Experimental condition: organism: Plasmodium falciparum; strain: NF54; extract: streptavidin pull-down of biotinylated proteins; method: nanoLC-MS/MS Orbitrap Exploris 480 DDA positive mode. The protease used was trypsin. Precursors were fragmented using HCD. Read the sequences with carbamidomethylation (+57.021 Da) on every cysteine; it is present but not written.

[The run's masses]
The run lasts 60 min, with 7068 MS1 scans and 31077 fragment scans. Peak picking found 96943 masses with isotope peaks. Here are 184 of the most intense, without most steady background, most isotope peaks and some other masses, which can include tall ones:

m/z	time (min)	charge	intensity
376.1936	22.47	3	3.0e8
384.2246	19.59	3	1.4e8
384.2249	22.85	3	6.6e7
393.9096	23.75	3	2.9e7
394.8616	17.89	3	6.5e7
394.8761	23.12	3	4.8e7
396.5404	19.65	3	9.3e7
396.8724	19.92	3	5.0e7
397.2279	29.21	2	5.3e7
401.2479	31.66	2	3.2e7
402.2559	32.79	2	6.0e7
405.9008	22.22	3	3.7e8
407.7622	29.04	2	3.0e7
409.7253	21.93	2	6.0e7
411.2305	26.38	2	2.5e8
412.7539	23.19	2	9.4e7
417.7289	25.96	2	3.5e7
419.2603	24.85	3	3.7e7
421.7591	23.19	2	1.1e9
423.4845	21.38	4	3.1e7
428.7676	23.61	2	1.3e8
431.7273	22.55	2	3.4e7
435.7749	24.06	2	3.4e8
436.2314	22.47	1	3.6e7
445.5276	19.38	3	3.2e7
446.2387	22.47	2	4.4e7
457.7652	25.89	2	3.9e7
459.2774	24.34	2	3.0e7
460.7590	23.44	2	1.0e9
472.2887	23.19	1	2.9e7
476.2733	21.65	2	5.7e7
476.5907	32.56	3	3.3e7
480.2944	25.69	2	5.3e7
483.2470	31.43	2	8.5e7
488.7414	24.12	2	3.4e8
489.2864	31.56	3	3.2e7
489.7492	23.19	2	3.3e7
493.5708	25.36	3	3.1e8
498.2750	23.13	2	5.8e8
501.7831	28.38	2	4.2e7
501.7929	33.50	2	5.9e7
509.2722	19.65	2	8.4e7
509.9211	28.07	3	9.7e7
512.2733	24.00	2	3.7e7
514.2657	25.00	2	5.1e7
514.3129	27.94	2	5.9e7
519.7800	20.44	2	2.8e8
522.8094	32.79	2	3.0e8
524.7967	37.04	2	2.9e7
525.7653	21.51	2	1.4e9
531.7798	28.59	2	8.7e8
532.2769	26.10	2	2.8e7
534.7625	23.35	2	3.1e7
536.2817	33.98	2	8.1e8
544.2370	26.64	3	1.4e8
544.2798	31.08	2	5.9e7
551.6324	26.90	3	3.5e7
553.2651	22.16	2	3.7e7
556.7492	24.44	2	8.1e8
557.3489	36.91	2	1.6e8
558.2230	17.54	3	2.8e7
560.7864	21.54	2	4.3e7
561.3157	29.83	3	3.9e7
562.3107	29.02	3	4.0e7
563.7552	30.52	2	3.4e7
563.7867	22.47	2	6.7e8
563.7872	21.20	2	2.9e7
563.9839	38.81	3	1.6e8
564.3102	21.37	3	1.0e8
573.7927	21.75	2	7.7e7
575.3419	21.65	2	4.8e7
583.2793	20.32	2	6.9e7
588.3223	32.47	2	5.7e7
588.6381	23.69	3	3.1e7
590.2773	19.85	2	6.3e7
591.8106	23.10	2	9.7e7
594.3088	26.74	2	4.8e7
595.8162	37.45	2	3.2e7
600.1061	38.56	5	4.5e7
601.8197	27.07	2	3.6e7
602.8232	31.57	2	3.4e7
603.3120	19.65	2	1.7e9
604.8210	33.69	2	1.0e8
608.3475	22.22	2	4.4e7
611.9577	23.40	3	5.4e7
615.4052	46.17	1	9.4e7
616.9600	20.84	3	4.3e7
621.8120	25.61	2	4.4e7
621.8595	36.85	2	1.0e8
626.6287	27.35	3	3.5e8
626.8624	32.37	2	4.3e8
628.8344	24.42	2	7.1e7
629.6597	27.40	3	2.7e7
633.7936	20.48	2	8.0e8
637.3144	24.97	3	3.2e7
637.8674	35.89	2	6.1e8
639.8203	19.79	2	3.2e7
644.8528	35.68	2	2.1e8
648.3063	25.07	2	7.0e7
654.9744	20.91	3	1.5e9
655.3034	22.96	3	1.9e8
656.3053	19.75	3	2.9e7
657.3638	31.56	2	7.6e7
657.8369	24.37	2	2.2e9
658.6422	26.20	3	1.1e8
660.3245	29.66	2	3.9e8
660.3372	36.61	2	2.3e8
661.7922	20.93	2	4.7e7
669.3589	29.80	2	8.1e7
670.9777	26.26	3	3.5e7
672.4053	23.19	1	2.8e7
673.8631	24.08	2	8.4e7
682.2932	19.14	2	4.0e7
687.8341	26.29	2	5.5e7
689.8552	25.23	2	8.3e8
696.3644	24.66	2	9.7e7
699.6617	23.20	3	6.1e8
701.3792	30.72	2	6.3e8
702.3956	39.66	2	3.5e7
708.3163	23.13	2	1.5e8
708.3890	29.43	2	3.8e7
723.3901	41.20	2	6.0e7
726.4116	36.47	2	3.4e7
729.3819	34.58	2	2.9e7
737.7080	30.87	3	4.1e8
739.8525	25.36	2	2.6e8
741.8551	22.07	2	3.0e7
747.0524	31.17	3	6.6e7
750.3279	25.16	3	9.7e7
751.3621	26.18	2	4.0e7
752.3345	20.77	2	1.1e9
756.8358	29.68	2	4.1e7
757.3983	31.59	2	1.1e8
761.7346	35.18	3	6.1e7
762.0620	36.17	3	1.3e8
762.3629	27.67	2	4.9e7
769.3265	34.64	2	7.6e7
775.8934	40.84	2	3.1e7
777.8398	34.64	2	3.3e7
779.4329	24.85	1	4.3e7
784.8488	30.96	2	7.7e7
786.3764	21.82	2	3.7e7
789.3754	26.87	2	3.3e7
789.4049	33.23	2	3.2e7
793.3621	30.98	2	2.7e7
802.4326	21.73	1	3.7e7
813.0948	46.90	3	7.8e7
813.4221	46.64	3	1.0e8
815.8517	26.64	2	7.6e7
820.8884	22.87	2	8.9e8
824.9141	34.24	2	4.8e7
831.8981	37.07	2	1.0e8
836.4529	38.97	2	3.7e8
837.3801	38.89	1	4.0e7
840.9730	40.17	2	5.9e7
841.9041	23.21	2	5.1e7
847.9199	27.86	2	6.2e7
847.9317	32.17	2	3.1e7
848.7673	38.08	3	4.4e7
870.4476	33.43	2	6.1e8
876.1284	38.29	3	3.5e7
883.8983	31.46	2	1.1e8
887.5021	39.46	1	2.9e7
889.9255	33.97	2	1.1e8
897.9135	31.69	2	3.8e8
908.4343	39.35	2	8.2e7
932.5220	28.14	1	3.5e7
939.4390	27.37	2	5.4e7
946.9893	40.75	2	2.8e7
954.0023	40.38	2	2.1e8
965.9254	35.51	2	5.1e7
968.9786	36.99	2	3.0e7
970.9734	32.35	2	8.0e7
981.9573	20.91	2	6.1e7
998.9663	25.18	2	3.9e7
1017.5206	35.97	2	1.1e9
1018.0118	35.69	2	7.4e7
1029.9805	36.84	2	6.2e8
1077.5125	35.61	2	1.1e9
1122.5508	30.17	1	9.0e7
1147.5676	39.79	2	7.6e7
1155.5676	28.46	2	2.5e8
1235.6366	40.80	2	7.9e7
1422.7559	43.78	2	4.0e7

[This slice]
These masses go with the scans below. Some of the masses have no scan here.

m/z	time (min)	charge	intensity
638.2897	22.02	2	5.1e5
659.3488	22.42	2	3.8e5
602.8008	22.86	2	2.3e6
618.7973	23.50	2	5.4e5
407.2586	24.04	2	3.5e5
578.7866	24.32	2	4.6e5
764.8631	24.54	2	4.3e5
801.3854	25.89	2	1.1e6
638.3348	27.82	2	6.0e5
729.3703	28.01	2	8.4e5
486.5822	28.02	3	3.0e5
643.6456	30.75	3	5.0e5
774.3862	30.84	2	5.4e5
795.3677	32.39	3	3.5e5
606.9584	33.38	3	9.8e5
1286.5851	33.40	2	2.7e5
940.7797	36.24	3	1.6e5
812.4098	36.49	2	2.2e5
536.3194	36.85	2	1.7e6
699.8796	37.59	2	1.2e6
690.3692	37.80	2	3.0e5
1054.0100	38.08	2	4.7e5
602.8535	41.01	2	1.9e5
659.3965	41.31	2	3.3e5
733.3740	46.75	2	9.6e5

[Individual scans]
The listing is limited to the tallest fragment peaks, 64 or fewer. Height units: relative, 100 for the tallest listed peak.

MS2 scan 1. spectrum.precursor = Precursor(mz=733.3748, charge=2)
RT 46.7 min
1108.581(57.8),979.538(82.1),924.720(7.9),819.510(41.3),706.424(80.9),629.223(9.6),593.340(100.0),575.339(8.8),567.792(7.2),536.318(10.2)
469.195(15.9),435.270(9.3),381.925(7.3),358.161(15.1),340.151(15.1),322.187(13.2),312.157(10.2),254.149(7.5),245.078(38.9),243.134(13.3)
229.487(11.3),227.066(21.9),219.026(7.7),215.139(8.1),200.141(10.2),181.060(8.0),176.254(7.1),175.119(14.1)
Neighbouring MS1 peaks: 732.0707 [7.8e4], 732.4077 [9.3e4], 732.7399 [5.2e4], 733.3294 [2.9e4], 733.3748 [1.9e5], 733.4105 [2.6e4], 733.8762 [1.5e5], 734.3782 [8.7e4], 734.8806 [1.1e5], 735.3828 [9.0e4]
Identified fragments: 593.340 [y5]; 979.538 [y8]; 706.424 [y6]; 1108.581 [y9]; 819.510 [y7]; 245.078 [b2]; 227.066 [b2-H2O]; 469.195 [b4-H2O]; 340.151 [b3-H2O]; 358.161 [b3]; 175.119 [y1]; 243.134 [int(LE)]; 322.187 [y2]; 536.318 [y4]; 629.223 [b5-H2O]; 435.270 [y3]; 215.139 [int(TL)]
Likeliest peptide: EDLECLIGTLFR, 99%

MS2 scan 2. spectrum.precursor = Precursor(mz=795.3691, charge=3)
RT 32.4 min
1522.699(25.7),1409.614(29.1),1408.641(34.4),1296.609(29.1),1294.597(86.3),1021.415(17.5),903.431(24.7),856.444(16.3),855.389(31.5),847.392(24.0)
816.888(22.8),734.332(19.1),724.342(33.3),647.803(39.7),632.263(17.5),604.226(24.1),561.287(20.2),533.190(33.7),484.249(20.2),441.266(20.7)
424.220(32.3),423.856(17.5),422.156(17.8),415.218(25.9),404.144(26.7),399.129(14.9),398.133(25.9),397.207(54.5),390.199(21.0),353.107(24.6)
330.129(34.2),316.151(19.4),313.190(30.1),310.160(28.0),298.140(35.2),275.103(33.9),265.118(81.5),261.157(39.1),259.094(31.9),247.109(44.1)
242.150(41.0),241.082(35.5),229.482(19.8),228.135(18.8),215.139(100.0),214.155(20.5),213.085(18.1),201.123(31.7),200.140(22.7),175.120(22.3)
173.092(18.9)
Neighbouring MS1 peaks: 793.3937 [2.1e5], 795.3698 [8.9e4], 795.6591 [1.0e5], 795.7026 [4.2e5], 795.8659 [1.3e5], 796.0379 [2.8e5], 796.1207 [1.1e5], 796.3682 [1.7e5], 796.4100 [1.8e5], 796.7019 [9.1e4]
Identified fragments: 1294.597 [y10]; 265.118 [a2]; 647.803 [y10++]; 261.157 [y2]; 1408.641 [y11]; 275.103 [b2-H2O]; 533.190 [b4-H2O]; 724.342 [y5]; 424.220 [y3]; 855.389 [y6]; 313.190 [int(AIQ)]; 404.144 [b3-H2O]; 604.226 [b5-H2O]; 816.888 [y13-NH3++]; 561.287 [y4]; 422.156 [b3]
Likeliest peptide: EYEEAIQINPNDIMYHYNK, 90%

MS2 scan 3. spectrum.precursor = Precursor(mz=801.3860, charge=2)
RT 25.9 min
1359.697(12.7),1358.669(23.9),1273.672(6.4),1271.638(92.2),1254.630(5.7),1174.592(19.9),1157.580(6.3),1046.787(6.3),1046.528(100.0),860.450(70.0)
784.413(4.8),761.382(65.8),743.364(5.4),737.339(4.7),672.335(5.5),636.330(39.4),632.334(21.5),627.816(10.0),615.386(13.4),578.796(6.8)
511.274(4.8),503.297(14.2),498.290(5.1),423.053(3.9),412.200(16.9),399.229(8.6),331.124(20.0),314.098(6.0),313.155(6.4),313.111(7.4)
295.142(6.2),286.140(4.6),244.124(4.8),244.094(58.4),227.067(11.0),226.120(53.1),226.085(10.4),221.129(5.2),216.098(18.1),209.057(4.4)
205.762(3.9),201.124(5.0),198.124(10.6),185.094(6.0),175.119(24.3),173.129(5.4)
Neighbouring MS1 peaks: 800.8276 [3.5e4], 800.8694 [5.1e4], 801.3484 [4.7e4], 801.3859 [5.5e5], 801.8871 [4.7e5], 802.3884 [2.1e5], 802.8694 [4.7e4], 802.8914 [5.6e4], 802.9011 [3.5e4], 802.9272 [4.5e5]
Identified fragments: 1046.528 [y8]; 1271.638 [y10]; 860.450 [y7]; 761.382 [y6]; 244.094 [b2]; 226.120 [int(PQ)]; 636.330 [y10++]; 175.119 [y1]; 1358.669 [y11]; 632.334 [y5]; 331.124 [b3]; 1174.592 [y9]; 216.098 [a2]; 412.200 [int(PQW)]; 503.297 [y4]; 227.067 [b2-NH3]; 198.124 [int(PQ-CO)]; 226.085 [b2-H2O]; 627.816 [y10-NH3++]; 313.111 [b3-H2O]; 578.796 [y9-H2O++]; 1157.580 [y9-NH3]; 314.098 [b3-NH3]; 185.094 [int(SP)]; 1254.630 [y10-NH3]; 743.364 [y6-H2O]
Likeliest peptide: NESPQWVEETNIR, 99%

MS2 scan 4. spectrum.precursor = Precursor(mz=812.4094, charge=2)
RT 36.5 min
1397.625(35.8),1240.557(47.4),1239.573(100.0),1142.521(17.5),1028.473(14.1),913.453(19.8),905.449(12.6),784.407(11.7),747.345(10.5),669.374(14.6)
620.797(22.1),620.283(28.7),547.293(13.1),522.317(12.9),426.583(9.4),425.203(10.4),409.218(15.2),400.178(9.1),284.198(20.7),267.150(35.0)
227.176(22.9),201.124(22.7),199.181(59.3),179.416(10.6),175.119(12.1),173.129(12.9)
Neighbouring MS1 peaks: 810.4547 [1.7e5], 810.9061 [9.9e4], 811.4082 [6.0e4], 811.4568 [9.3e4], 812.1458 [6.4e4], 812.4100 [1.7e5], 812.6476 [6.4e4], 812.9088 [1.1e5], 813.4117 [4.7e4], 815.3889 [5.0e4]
Identified fragments: 1239.573 [y10]; 199.181 [a2]; 1397.625 [y12]; 620.283 [y10++]; 227.176 [b2]; 201.124 [int(LS)]; 284.198 [b3]; 913.453 [y7]; 1142.521 [y9]; 409.218 [y3]; 669.374 [y5]; 1028.473 [y8]; 173.129 [int(LS-CO)]; 175.119 [y1]; 784.407 [y6]; 747.345 [y13-NH3++]
Likeliest peptide: ILGTPNDEDFLSFR, 99%

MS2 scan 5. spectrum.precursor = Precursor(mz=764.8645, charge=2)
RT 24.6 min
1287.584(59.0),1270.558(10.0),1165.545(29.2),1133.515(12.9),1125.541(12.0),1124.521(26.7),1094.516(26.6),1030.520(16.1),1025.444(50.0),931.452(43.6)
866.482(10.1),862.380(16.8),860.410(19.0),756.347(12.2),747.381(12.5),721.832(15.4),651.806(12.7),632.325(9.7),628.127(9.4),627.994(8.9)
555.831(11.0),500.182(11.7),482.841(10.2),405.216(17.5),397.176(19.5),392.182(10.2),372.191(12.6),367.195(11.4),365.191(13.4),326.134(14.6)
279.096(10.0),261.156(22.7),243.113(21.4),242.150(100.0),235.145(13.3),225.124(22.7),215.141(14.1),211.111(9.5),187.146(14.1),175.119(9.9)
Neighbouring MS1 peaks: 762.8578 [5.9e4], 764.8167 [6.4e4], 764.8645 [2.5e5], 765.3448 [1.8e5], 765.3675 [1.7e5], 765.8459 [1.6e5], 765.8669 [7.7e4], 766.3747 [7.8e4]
Identified fragments: 242.150 [b2]; 1287.584 [y10]; 1025.444 [y8]; 1124.521 [y9]; 225.124 [b2-NH3]; 261.156 [y2]; 405.216 [b3]; 862.380 [y7]; 372.191 [y3-H2O]; 756.347 [precursor-NH3++]; 279.096 [int(YD)]; 1270.558 [y10-NH3]; 632.325 [y5]
Likeliest peptide: IQYVYDDEIENK, 99%

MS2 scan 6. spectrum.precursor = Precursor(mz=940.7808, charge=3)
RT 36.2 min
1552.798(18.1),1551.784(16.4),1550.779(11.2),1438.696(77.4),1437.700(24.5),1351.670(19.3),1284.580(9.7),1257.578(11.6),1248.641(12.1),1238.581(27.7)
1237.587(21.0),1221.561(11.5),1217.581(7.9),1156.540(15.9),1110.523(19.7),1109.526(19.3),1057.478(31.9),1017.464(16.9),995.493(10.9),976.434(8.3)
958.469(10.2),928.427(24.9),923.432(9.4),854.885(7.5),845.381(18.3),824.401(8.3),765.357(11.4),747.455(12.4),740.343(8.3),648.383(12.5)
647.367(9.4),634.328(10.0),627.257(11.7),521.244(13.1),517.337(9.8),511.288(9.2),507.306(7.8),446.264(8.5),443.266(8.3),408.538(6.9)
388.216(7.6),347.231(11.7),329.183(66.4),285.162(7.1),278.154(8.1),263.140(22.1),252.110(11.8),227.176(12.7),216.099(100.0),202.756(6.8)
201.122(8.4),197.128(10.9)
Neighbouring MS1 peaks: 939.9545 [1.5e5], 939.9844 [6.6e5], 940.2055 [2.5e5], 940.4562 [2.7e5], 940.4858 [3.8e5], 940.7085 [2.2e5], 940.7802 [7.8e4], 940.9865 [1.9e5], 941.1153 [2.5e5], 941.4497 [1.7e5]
Identified fragments: 1057.478 [y8]; 928.427 [y7]; 1156.540 [y9]; 521.244 [y4]; 648.383 [b6]; 747.455 [b7]; 1248.641 [b11]; 1257.578 [y10]; 765.357 [y6]; 634.328 [y5]; 278.154 [y2]
Likeliest peptide: LGNIHIVEEENSNNTVEYMLNEMK, 90%

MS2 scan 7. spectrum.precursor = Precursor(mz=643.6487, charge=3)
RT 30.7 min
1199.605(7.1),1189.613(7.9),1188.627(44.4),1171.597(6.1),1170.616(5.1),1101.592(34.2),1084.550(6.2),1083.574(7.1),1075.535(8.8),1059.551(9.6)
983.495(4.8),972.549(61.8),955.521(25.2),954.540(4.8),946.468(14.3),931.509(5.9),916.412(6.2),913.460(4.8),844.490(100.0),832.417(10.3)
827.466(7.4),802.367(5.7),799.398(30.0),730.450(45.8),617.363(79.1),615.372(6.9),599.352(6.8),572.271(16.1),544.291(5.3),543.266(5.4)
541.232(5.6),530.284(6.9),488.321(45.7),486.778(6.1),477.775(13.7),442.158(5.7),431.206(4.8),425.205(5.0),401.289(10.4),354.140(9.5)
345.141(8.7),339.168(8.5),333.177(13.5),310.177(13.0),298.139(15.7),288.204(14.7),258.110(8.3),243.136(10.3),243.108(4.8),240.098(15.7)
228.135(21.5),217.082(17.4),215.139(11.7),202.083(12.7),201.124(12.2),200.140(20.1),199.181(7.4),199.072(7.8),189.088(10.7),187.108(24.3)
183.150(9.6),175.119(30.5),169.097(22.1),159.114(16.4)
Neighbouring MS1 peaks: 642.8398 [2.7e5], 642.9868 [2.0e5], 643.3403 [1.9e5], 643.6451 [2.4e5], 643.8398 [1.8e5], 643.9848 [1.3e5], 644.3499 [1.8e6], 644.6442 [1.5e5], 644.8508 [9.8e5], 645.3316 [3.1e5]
Identified fragments: 799.398 [y6]; 572.271 [y4]; 298.139 [b3-NH3]; 310.177 [y2]; 202.083 [b2]; 916.412 [b8]; 802.367 [b7]; 425.205 [y3]
Likeliest peptide: SNLKDEDNTINLFDYK, 90%

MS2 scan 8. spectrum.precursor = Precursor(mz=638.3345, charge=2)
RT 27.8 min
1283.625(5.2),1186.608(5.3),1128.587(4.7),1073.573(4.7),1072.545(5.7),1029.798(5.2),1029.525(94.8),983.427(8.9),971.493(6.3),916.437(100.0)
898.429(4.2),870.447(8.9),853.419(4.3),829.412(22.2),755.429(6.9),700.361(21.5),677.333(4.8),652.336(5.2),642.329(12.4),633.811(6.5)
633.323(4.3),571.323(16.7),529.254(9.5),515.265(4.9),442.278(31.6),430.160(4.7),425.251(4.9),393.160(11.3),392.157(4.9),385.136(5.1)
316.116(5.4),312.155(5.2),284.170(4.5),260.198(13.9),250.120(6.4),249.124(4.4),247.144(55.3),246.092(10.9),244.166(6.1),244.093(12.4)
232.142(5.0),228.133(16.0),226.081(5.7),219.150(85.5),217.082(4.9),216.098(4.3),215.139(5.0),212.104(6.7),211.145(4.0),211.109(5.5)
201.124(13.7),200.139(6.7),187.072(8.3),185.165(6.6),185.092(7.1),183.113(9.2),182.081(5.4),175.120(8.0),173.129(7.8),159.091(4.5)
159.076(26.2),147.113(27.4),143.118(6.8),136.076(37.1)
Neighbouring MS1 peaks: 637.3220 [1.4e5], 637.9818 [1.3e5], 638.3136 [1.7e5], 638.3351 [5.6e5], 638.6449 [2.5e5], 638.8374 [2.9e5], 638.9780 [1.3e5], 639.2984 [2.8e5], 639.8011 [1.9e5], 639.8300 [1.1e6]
Identified fragments: 916.437 [y8]; 1029.525 [y9]; 219.150 [a2]; 247.144 [b2]; 442.278 [y4]; 829.412 [y7]; 700.361 [y6]; 571.323 [y5]; 201.124 [int(IS)]; 183.113 [int(IS-H2O)]; 175.120 [y1]; 173.129 [int(IS-CO)]; 232.142 [y2]; 515.265 [y9++]; 217.082 [int(SE)]; 425.251 [y4-NH3]; 1128.587 [y10]; 898.429 [y8-H2O]; 211.145 [int(PI)]
Likeliest peptide: FVISEEEPIGR, 99%

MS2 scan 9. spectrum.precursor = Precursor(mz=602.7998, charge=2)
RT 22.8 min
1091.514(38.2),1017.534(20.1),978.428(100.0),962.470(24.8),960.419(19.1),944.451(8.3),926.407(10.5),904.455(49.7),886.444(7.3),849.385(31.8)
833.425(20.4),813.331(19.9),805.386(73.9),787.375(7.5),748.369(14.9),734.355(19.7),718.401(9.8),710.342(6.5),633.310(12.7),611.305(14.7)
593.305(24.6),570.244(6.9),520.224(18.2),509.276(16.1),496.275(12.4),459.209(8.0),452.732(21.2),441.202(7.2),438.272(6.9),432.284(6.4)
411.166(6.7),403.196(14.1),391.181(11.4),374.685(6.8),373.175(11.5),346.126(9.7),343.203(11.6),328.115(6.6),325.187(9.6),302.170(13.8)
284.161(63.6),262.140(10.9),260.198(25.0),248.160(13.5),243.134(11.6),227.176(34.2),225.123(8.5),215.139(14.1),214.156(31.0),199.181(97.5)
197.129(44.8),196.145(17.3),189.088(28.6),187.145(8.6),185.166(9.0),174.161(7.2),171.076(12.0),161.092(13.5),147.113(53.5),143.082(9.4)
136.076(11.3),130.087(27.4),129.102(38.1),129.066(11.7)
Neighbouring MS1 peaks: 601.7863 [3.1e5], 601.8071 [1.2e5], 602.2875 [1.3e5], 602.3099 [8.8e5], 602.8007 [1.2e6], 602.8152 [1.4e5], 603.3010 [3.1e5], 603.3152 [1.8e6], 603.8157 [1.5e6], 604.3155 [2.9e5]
Identified fragments: 978.428 [y8]; 199.181 [a2]; 147.113 [y1]; 1091.514 [y9]; 129.102 [y1-H2O]; 227.176 [b2]; 849.385 [y7]; 130.087 [y1-NH3]; 734.355 [y6]; 960.419 [y8-H2O]; 520.224 [y4]; 633.310 [y5]; 373.175 [y3-H2O]; 391.181 [y3]; 262.140 [y2]; 346.126 [int(EDT)]; 459.209 [int(LEDT)]; 328.115 [int(EDT-H2O)]
Likeliest peptide: ILEDTLEEDK, 90%

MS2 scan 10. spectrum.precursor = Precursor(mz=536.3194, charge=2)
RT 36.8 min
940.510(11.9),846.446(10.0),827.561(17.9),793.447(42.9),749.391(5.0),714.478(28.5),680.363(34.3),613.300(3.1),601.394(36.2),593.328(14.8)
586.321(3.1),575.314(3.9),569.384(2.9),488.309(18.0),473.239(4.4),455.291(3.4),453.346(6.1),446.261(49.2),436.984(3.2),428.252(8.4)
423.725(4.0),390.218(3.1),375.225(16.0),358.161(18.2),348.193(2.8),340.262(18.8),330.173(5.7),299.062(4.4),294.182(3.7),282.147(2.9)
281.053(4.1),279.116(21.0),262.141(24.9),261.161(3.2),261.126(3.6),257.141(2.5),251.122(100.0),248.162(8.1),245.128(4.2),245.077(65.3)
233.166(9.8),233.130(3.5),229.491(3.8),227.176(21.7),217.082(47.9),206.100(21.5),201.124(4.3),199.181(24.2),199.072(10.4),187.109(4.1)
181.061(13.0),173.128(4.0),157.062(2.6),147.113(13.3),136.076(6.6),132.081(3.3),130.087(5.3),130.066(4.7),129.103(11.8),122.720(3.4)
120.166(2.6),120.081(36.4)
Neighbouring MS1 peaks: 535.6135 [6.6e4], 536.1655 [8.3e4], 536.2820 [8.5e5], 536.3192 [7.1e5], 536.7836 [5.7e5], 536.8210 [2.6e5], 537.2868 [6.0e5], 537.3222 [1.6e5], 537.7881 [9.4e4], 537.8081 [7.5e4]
Identified fragments: 245.077 [b2]; 217.082 [a2]; 601.394 [y5]; 714.478 [y6]; 262.141 [y2]; 340.262 [int(LIL)]; 358.161 [b3]; 488.309 [y4]; 827.561 [y7]; 375.225 [y3]; 147.113 [y1]; 129.103 [y1-H2O]; 453.346 [int(LILL)]; 130.087 [y1-NH3]; 455.291 [int(LLID)]
Likeliest peptide: DELILLIDK, 99%
Likely co-fragmented peptide: MFLSFPTTK [z=2] - 248.162 [y2]; 279.116 [b2]; 446.261 [y4]; 593.328 [y5]; 680.363 [y6]; 793.447 [y7]; 940.510 [y8]

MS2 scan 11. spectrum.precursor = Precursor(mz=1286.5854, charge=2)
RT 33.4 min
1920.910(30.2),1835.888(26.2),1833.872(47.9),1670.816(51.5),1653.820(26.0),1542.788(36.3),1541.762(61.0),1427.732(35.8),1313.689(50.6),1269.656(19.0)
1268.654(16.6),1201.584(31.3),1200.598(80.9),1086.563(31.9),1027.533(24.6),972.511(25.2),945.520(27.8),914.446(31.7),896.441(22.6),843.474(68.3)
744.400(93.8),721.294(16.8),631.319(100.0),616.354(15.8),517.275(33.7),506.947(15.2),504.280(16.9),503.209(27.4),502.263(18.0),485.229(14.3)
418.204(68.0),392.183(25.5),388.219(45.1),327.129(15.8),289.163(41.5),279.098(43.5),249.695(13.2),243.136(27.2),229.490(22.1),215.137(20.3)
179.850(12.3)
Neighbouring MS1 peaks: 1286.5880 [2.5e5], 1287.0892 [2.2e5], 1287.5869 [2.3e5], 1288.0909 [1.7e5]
Identified fragments: 631.319 [y5]; 744.400 [y6]; 1200.598 [y10]; 843.474 [y7]; 418.204 [y3]; 1541.762 [y13]; 1670.816 [y14]; 1313.689 [y11]; 1833.872 [y15]; 279.098 [int(YD)]; 289.163 [y2]; 1427.732 [y12]; 517.275 [y4]; 1086.563 [y9]; 1920.910 [y16]; 503.209 [b4-H2O]; 243.136 [b2]; 392.183 [int(LYD)]; 972.511 [y8]; 215.137 [a2]; 721.294 [b6-H2O]
Likeliest peptide: ELYDMSYENNLNNEVLNVENR, 99%

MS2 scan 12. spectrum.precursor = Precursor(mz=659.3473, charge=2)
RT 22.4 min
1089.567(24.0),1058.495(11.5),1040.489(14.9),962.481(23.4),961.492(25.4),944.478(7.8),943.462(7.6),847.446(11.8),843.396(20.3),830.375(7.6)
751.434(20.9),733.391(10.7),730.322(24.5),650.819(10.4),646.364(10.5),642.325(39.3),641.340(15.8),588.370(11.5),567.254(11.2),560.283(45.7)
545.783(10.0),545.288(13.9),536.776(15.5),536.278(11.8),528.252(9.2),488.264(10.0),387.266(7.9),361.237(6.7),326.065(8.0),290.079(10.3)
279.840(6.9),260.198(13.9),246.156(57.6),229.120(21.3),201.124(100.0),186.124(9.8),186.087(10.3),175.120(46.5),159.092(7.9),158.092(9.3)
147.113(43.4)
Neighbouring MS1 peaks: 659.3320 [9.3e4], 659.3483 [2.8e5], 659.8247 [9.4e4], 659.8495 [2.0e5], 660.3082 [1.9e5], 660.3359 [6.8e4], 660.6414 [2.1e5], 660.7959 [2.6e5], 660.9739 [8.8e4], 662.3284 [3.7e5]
Identified fragments: 201.124 [a2]; 147.113 [y1]; 730.322 [b6]; 1089.567 [y9]; 229.120 [b2]; 751.434 [y6]; 843.396 [b7]; 536.776 [y9-NH3++]; 1040.489 [b9-H2O]; 260.198 [y2]; 545.288 [y9++]; 536.278 [y9-H2O++]; 1058.495 [b9]; 588.370 [y5]; 567.254 [b5]; 650.819 [precursor-NH3++]; 488.264 [y8++]; 361.237 [y3]
Likeliest peptide: DINSHYINTIK, 99%

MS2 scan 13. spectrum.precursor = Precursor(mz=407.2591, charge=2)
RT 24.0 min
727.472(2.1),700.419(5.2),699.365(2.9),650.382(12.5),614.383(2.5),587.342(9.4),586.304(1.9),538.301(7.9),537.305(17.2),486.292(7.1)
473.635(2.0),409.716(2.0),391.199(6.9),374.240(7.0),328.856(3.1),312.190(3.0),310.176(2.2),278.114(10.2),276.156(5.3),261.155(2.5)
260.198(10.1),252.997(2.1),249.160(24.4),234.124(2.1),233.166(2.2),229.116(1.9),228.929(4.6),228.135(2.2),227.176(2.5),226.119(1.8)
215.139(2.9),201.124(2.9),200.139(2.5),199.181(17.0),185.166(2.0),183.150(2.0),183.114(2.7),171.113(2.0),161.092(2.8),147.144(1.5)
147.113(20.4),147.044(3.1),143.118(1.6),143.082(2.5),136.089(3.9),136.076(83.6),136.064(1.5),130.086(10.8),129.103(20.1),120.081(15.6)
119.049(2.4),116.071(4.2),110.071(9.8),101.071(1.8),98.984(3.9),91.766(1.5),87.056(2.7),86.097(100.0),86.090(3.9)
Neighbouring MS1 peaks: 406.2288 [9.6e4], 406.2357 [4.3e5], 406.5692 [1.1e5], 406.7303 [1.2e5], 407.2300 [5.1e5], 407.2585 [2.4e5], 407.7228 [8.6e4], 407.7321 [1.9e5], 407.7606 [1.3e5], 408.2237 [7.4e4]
Identified fragments: 86.097 [imm. L/I]; 147.113 [y1]; 129.103 [y1-H2O]; 199.181 [a2]; 130.086 [y1-NH3]; 587.342 [y5]; 486.292 [y4]; 276.156 [y2]; 700.419 [y6]; 312.190 [int(ITP)]; 227.176 [b2]
Likeliest peptide: IITPLEK, 65% / LITPLEK, 5%

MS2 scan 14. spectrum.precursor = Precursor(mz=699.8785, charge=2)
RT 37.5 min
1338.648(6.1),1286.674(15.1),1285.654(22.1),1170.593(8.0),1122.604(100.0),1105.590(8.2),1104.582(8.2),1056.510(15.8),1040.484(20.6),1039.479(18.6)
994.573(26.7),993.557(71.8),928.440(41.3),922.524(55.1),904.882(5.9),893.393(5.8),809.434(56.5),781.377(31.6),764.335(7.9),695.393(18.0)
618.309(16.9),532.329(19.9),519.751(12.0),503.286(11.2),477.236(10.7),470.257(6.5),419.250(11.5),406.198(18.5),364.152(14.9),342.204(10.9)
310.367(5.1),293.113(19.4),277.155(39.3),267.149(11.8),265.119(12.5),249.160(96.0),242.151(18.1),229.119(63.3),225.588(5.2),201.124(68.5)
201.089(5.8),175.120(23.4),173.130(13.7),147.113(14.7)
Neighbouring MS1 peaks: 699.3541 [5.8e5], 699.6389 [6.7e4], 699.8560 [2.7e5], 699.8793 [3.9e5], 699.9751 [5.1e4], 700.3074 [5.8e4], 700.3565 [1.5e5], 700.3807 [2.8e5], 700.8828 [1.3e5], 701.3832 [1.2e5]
Identified fragments: 1122.604 [y9]; 249.160 [a2]; 993.557 [y8]; 809.434 [y6]; 922.524 [y7]; 277.155 [b2]; 175.120 [y1]; 1285.654 [y10]; 532.329 [y4]; 293.113 [int(YE)]; 406.198 [b3]; 695.393 [y5]; 364.152 [int(YEA)]; 265.119 [int(YE-CO)]; 477.236 [b4]; 1105.590 [y9-H2O isotope]; 1104.582 [y9-H2O]; 201.089 [int(EA)]
Likeliest peptide: IYEALNYIMIR, 99%
Likely co-fragmented peptide: DLLQFYDNLEK [z=2] - 147.113 [y1]; 229.119 [b2]; 342.204 [b3]; 503.286 [y4]; 618.309 [y5]; 781.377 [y6]; 928.440 [y7]; 1056.510 [y8]

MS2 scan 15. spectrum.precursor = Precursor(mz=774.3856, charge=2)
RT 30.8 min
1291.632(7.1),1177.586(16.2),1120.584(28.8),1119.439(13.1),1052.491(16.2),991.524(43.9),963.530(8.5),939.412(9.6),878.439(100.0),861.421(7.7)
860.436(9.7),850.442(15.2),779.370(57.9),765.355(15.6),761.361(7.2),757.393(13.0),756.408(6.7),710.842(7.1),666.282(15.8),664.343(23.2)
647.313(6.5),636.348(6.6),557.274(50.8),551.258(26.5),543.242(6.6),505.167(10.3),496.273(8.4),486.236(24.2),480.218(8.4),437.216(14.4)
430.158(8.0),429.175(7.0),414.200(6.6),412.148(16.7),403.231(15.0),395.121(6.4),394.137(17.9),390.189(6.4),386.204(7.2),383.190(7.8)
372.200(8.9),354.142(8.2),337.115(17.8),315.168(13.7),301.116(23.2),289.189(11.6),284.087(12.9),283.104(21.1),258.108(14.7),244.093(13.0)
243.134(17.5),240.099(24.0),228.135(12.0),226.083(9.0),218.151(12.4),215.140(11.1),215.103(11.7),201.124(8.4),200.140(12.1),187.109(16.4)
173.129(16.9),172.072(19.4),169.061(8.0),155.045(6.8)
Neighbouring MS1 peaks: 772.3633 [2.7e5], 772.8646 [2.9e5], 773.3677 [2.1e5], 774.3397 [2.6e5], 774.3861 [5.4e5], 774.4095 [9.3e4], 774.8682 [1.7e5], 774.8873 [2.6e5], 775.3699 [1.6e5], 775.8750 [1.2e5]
Identified fragments: no ion series assigned
Likeliest peptide: no confident match

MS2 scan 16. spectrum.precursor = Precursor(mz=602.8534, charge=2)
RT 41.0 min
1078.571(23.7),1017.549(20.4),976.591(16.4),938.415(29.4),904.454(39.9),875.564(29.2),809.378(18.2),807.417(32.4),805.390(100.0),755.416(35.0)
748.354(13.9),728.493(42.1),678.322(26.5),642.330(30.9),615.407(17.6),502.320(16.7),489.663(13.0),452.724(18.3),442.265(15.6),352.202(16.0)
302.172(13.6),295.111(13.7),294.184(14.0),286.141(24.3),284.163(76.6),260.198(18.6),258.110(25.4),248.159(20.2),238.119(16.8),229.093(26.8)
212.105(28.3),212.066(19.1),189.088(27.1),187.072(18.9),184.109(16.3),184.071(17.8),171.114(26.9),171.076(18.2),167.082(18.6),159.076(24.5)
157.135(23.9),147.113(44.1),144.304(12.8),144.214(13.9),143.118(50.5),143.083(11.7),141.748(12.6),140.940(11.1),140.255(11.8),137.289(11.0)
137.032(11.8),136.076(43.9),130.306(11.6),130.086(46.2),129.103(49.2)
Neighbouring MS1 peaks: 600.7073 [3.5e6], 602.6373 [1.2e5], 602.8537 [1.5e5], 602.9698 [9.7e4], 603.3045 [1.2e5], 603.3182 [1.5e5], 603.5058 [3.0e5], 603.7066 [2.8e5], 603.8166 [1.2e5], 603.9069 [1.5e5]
Identified fragments: 129.103 [y1-H2O]; 130.086 [y1-NH3]; 147.113 [y1]; 728.493 [y6]; 875.564 [y7]; 229.093 [b2]; 212.066 [b2-NH3]; 260.198 [y2]; 615.407 [y5]; 502.320 [y4]
Likeliest peptide: NNTFLIELLK, 99%

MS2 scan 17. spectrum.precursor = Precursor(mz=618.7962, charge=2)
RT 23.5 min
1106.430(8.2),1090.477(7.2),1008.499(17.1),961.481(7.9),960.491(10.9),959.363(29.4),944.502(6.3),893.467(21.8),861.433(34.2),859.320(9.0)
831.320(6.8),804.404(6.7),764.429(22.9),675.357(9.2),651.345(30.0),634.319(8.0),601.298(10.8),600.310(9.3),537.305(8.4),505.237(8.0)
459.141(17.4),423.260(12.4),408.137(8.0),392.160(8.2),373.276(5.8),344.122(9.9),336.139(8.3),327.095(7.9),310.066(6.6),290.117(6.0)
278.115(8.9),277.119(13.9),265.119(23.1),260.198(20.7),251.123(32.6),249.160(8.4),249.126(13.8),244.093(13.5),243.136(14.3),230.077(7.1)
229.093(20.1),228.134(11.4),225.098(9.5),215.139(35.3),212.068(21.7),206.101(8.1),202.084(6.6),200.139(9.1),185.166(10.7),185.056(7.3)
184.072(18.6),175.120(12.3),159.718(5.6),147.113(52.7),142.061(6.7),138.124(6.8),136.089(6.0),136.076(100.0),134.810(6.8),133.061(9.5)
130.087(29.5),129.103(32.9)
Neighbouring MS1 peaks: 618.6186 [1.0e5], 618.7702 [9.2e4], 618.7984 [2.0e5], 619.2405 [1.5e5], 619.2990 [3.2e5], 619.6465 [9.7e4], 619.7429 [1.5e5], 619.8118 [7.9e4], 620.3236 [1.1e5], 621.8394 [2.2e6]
Identified fragments: 136.076 [imm. Y]; 147.113 [y1]; 215.139 [int(EL-CO)]; 129.103 [y1-H2O]; 651.345 [y5]; 130.087 [y1-NH3]; 764.429 [y6]; 893.467 [y7]; 212.068 [b2-NH3]; 260.198 [y2]; 229.093 [b2]; 1008.499 [y8]; 243.136 [int(EL)]; 423.260 [y3]; 228.134 [int(LN)]; 344.122 [b3]; 200.139 [int(LN-CO)]; 278.115 [int(NY)]; 537.305 [y4]; 392.160 [int(NNY)]; 505.237 [int(LNNY)]; 634.319 [y5-NH3]; 327.095 [b3-NH3]; 1090.477 [b9]; 230.077 [int(ND)]; 202.084 [int(ND-CO)]
Likeliest peptide: NNDELNNYIK, 99%

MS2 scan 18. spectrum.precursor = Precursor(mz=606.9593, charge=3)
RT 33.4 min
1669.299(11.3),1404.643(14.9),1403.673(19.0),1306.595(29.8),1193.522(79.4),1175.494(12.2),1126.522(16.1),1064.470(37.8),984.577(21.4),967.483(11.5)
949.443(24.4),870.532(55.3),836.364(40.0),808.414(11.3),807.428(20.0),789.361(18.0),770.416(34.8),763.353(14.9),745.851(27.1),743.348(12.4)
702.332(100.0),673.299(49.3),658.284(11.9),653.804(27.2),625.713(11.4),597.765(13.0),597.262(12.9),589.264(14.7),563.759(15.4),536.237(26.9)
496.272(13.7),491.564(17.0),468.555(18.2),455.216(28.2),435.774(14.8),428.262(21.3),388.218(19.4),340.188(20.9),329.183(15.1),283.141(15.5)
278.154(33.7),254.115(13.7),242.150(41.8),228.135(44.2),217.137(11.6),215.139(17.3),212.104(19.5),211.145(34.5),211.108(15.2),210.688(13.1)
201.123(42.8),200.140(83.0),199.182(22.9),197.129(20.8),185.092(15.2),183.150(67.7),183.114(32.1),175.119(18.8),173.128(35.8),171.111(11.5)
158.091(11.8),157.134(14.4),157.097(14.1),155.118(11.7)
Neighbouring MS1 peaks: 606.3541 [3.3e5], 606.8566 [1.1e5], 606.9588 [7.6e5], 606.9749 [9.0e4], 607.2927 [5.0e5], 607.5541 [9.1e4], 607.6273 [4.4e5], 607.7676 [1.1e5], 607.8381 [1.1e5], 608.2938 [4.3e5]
Identified fragments: 702.332 [y11++]; 1193.522 [y9]; 673.299 [y5]; 242.150 [b3]; 836.364 [y6]; 1064.470 [y8]; 278.154 [y2]; 1306.595 [y10]; 455.216 [int(PLED)]; 653.804 [y10++]; 745.851 [y12++]; 536.237 [y4]; 949.443 [y7]; 340.188 [int(PLE)]; 789.361 [y13++]; 329.183 [b4]; 597.765 [y9++ isotope]; 597.262 [y9++]; 1175.494 [y9-H2O]
Likeliest peptide: GALSSPLEDLYHEEMK, 99%

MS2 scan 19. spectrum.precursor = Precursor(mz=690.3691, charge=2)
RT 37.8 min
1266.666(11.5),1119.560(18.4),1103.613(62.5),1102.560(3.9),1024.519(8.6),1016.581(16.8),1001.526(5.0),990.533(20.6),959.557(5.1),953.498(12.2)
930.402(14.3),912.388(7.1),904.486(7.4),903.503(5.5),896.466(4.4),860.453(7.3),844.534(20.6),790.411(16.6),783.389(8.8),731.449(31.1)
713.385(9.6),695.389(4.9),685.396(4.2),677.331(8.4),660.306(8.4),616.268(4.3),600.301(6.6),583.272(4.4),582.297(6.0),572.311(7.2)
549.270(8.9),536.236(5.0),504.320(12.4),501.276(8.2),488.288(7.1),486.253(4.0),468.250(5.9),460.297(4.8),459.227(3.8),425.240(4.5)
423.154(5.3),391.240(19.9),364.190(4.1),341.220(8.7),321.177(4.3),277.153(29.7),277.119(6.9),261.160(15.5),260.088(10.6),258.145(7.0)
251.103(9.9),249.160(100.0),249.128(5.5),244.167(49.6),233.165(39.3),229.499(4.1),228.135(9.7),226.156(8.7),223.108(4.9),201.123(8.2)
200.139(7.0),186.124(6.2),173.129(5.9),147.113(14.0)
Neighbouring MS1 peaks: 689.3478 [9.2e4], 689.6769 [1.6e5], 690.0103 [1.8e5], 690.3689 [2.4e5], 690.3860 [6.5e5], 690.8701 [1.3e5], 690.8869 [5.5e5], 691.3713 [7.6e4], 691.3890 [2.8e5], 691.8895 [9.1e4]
Identified fragments: 233.165 [a2]; 990.533 [y8]; 1119.560 [y9]; 790.411 [y6]; 261.160 [b2]; 147.113 [y1]; 549.270 [y4]; 660.306 [y5-NH3]; 677.331 [y5]; 572.311 [b5-H2O]; 258.145 [y2-H2O]; 903.503 [y7]; 685.396 [b6-H2O]; 1102.560 [y9-NH3]; 459.227 [b4-H2O]
Likeliest peptide: LFESLIQCIEK, 99%
Likely co-fragmented peptide: FDHTNSLNIAGLSLDFSSK [z=3] - 321.177 [y3]; 468.250 [y4]; 583.272 [y5]; 783.389 [y7]; 953.498 [y9]

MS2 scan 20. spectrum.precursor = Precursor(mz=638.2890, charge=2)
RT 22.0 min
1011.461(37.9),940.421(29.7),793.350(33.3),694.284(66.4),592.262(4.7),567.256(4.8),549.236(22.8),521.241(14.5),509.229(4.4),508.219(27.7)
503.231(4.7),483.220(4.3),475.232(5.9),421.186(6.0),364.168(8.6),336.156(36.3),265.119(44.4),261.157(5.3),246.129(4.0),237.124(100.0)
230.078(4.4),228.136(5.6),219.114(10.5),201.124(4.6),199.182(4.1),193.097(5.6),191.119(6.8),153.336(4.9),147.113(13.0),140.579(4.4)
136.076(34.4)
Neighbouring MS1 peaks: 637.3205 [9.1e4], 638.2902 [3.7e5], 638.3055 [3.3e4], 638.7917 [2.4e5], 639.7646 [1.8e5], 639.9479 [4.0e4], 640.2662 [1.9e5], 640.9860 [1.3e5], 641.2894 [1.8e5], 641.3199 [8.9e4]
Identified fragments: 237.124 [a2]; 694.284 [y7]; 265.119 [b2]; 1011.461 [y10]; 336.156 [b3]; 136.076 [imm. Y]; 793.350 [y8]; 940.421 [y9]; 508.219 [y5]; 147.113 [y1]; 219.114 [int(AF)]; 364.168 [y3]; 191.119 [int(AF-CO)]; 421.186 [y4]; 483.220 [b4]
Likeliest peptide: TYAFVGESGCGK, 99%

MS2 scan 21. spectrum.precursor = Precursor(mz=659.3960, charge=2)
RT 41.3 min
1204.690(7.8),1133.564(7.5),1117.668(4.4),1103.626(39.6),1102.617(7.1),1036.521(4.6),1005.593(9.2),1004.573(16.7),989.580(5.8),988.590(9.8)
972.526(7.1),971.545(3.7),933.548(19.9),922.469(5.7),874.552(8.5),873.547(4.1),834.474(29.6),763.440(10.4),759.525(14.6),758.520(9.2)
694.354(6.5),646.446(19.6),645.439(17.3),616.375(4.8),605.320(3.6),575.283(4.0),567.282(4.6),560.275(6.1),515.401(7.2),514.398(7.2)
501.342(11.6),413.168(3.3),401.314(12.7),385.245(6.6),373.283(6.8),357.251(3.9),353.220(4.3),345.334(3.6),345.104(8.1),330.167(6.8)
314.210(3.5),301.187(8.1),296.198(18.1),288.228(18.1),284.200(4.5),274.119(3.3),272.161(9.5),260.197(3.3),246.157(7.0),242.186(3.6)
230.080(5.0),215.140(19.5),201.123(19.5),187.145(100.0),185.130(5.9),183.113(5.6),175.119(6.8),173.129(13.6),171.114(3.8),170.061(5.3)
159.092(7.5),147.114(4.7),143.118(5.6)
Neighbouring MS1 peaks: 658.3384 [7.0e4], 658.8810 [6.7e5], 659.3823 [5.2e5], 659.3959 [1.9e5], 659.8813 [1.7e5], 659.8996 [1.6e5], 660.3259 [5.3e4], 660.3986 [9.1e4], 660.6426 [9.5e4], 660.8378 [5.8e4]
Identified fragments: 834.474 [y8]; 933.548 [y9]; 201.123 [b2]; 296.198 [b3-H2O]; 1004.573 [y10]; 173.129 [a2]; 501.342 [y5]; 763.440 [y7]; 272.161 [int(SLA)]; 1204.690 [y12]; 373.283 [y3]; 385.245 [b4]; 183.113 [b2-H2O]; 616.375 [y6]; 147.114 [y1]; 284.200 [int(LAV)]; 1117.668 [y11]; 357.251 [a4]; 242.186 [y2-H2O]; 314.210 [b3]; 260.197 [y2]
Likeliest peptide: ISLAVAFDGALLK, 99%

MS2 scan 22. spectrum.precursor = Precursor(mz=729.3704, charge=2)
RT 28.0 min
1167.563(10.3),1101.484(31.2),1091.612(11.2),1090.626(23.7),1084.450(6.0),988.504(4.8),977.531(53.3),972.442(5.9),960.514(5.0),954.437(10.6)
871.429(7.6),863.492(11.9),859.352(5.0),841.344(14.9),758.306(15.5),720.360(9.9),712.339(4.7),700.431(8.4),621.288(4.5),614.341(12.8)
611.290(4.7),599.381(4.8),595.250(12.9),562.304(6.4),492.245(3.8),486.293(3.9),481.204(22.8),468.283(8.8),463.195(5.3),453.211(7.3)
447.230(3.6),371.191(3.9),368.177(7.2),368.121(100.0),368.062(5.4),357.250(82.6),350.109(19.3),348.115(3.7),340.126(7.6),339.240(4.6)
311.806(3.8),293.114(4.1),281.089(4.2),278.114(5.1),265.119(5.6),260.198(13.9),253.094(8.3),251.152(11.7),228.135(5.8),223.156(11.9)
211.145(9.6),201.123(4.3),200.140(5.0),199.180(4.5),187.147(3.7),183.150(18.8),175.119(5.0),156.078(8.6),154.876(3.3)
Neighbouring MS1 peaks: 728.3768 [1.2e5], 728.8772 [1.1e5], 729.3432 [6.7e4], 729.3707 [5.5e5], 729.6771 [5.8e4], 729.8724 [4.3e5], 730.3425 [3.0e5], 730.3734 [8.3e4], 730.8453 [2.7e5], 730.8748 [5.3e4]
Identified fragments: 368.121 [b3]; 357.250 [y3]; 977.531 [y8]; 1101.484 [b9]; 1090.626 [y9]; 481.204 [b4]; 350.109 [b3-H2O]; 183.150 [int(PL-CO)]; 758.306 [b6]; 841.344 [b7-H2O]; 260.198 [y2]; 595.250 [b5]; 614.341 [y10++]; 223.156 [int(HI-CO)]; 863.492 [y7]; 251.152 [int(HI)]; 954.437 [b8-H2O]; 720.360 [precursor-H2O++]; 211.145 [int(PL)]; 468.283 [y4-H2O]; 700.431 [y6]; 253.094 [int(DH)]; 340.126 [a3]; 453.211 [a4]; 1084.450 [b9-NH3]; 972.442 [b8]; 228.135 [int(IN)]; 265.119 [int(YT)]; 463.195 [b4-H2O]; 278.114 [int(NY)]; 859.352 [b7]; 200.140 [int(IN-CO)]; 960.514 [y8-NH3]; 599.381 [y5]; 339.240 [y3-H2O]; 486.293 [y4]; 492.245 [int(INYT)]
Likeliest peptide: DDHINYTLEPLK, 99%

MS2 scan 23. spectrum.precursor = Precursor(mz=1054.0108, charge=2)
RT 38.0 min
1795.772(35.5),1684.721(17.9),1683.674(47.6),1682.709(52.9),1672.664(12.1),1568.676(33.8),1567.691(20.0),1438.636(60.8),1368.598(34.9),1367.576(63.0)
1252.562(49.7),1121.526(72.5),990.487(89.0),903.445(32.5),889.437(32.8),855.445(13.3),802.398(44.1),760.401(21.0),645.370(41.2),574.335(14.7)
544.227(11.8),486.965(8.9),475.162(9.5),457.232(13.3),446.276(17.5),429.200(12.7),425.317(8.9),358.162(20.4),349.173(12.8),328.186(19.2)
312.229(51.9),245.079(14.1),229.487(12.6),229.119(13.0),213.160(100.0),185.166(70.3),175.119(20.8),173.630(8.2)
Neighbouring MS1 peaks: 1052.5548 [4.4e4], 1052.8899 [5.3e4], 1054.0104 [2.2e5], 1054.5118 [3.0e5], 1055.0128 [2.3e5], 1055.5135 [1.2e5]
Identified fragments: 213.160 [b2]; 990.487 [y9]; 1121.526 [y10]; 185.166 [a2]; 1367.576 [y12]; 1438.636 [y13]; 1682.709 [y15]; 312.229 [b3]; 1252.562 [y11]; 645.370 [y6]; 1795.772 [y16]; 889.437 [y8]; 760.401 [y7]; 175.119 [y1]; 358.162 [int(LDE)]; 1567.691 [y14]; 328.186 [int(VLD)]; 446.276 [y4]; 574.335 [y5]; 245.079 [int(DE)]; 457.232 [int(VLDE)]; 855.445 [b8]; 229.119 [int(LD)]; 429.200 [int(LDEA)]; 425.317 [b4]
Likeliest peptide: LVVLDEADMMTEDAQSALR, 99%

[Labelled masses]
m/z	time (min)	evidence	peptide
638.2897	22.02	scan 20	TYAFVGESGCGK
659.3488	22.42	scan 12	DINSHYINTIK
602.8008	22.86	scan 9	ILEDTLEEDK
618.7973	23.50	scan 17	NNDELNNYIK
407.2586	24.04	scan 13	IITPLEK (uncertain)
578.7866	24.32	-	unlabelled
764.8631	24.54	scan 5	IQYVYDDEIENK
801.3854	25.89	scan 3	NESPQWVEETNIR
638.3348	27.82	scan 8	FVISEEEPIGR
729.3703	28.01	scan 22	DDHINYTLEPLK
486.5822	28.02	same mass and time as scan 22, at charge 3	DDHINYTLEPLK
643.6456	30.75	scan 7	SNLKDEDNTINLFDYK
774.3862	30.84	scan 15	unlabelled
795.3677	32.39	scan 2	EYEEAIQINPNDIMYHYNK
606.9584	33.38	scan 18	GALSSPLEDLYHEEMK
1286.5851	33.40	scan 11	ELYDMSYENNLNNEVLNVENR
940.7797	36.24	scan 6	LGNIHIVEEENSNNTVEYMLNEMK
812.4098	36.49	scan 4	ILGTPNDEDFLSFR
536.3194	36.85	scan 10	DELILLIDK
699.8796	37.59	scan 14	IYEALNYIMIR
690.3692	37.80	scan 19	LFESLIQCIEK
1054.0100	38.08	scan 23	LVVLDEADMMTEDAQSALR
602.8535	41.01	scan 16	NNTFLIELLK
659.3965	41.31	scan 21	ISLAVAFDGALLK
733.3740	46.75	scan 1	EDLECLIGTLFR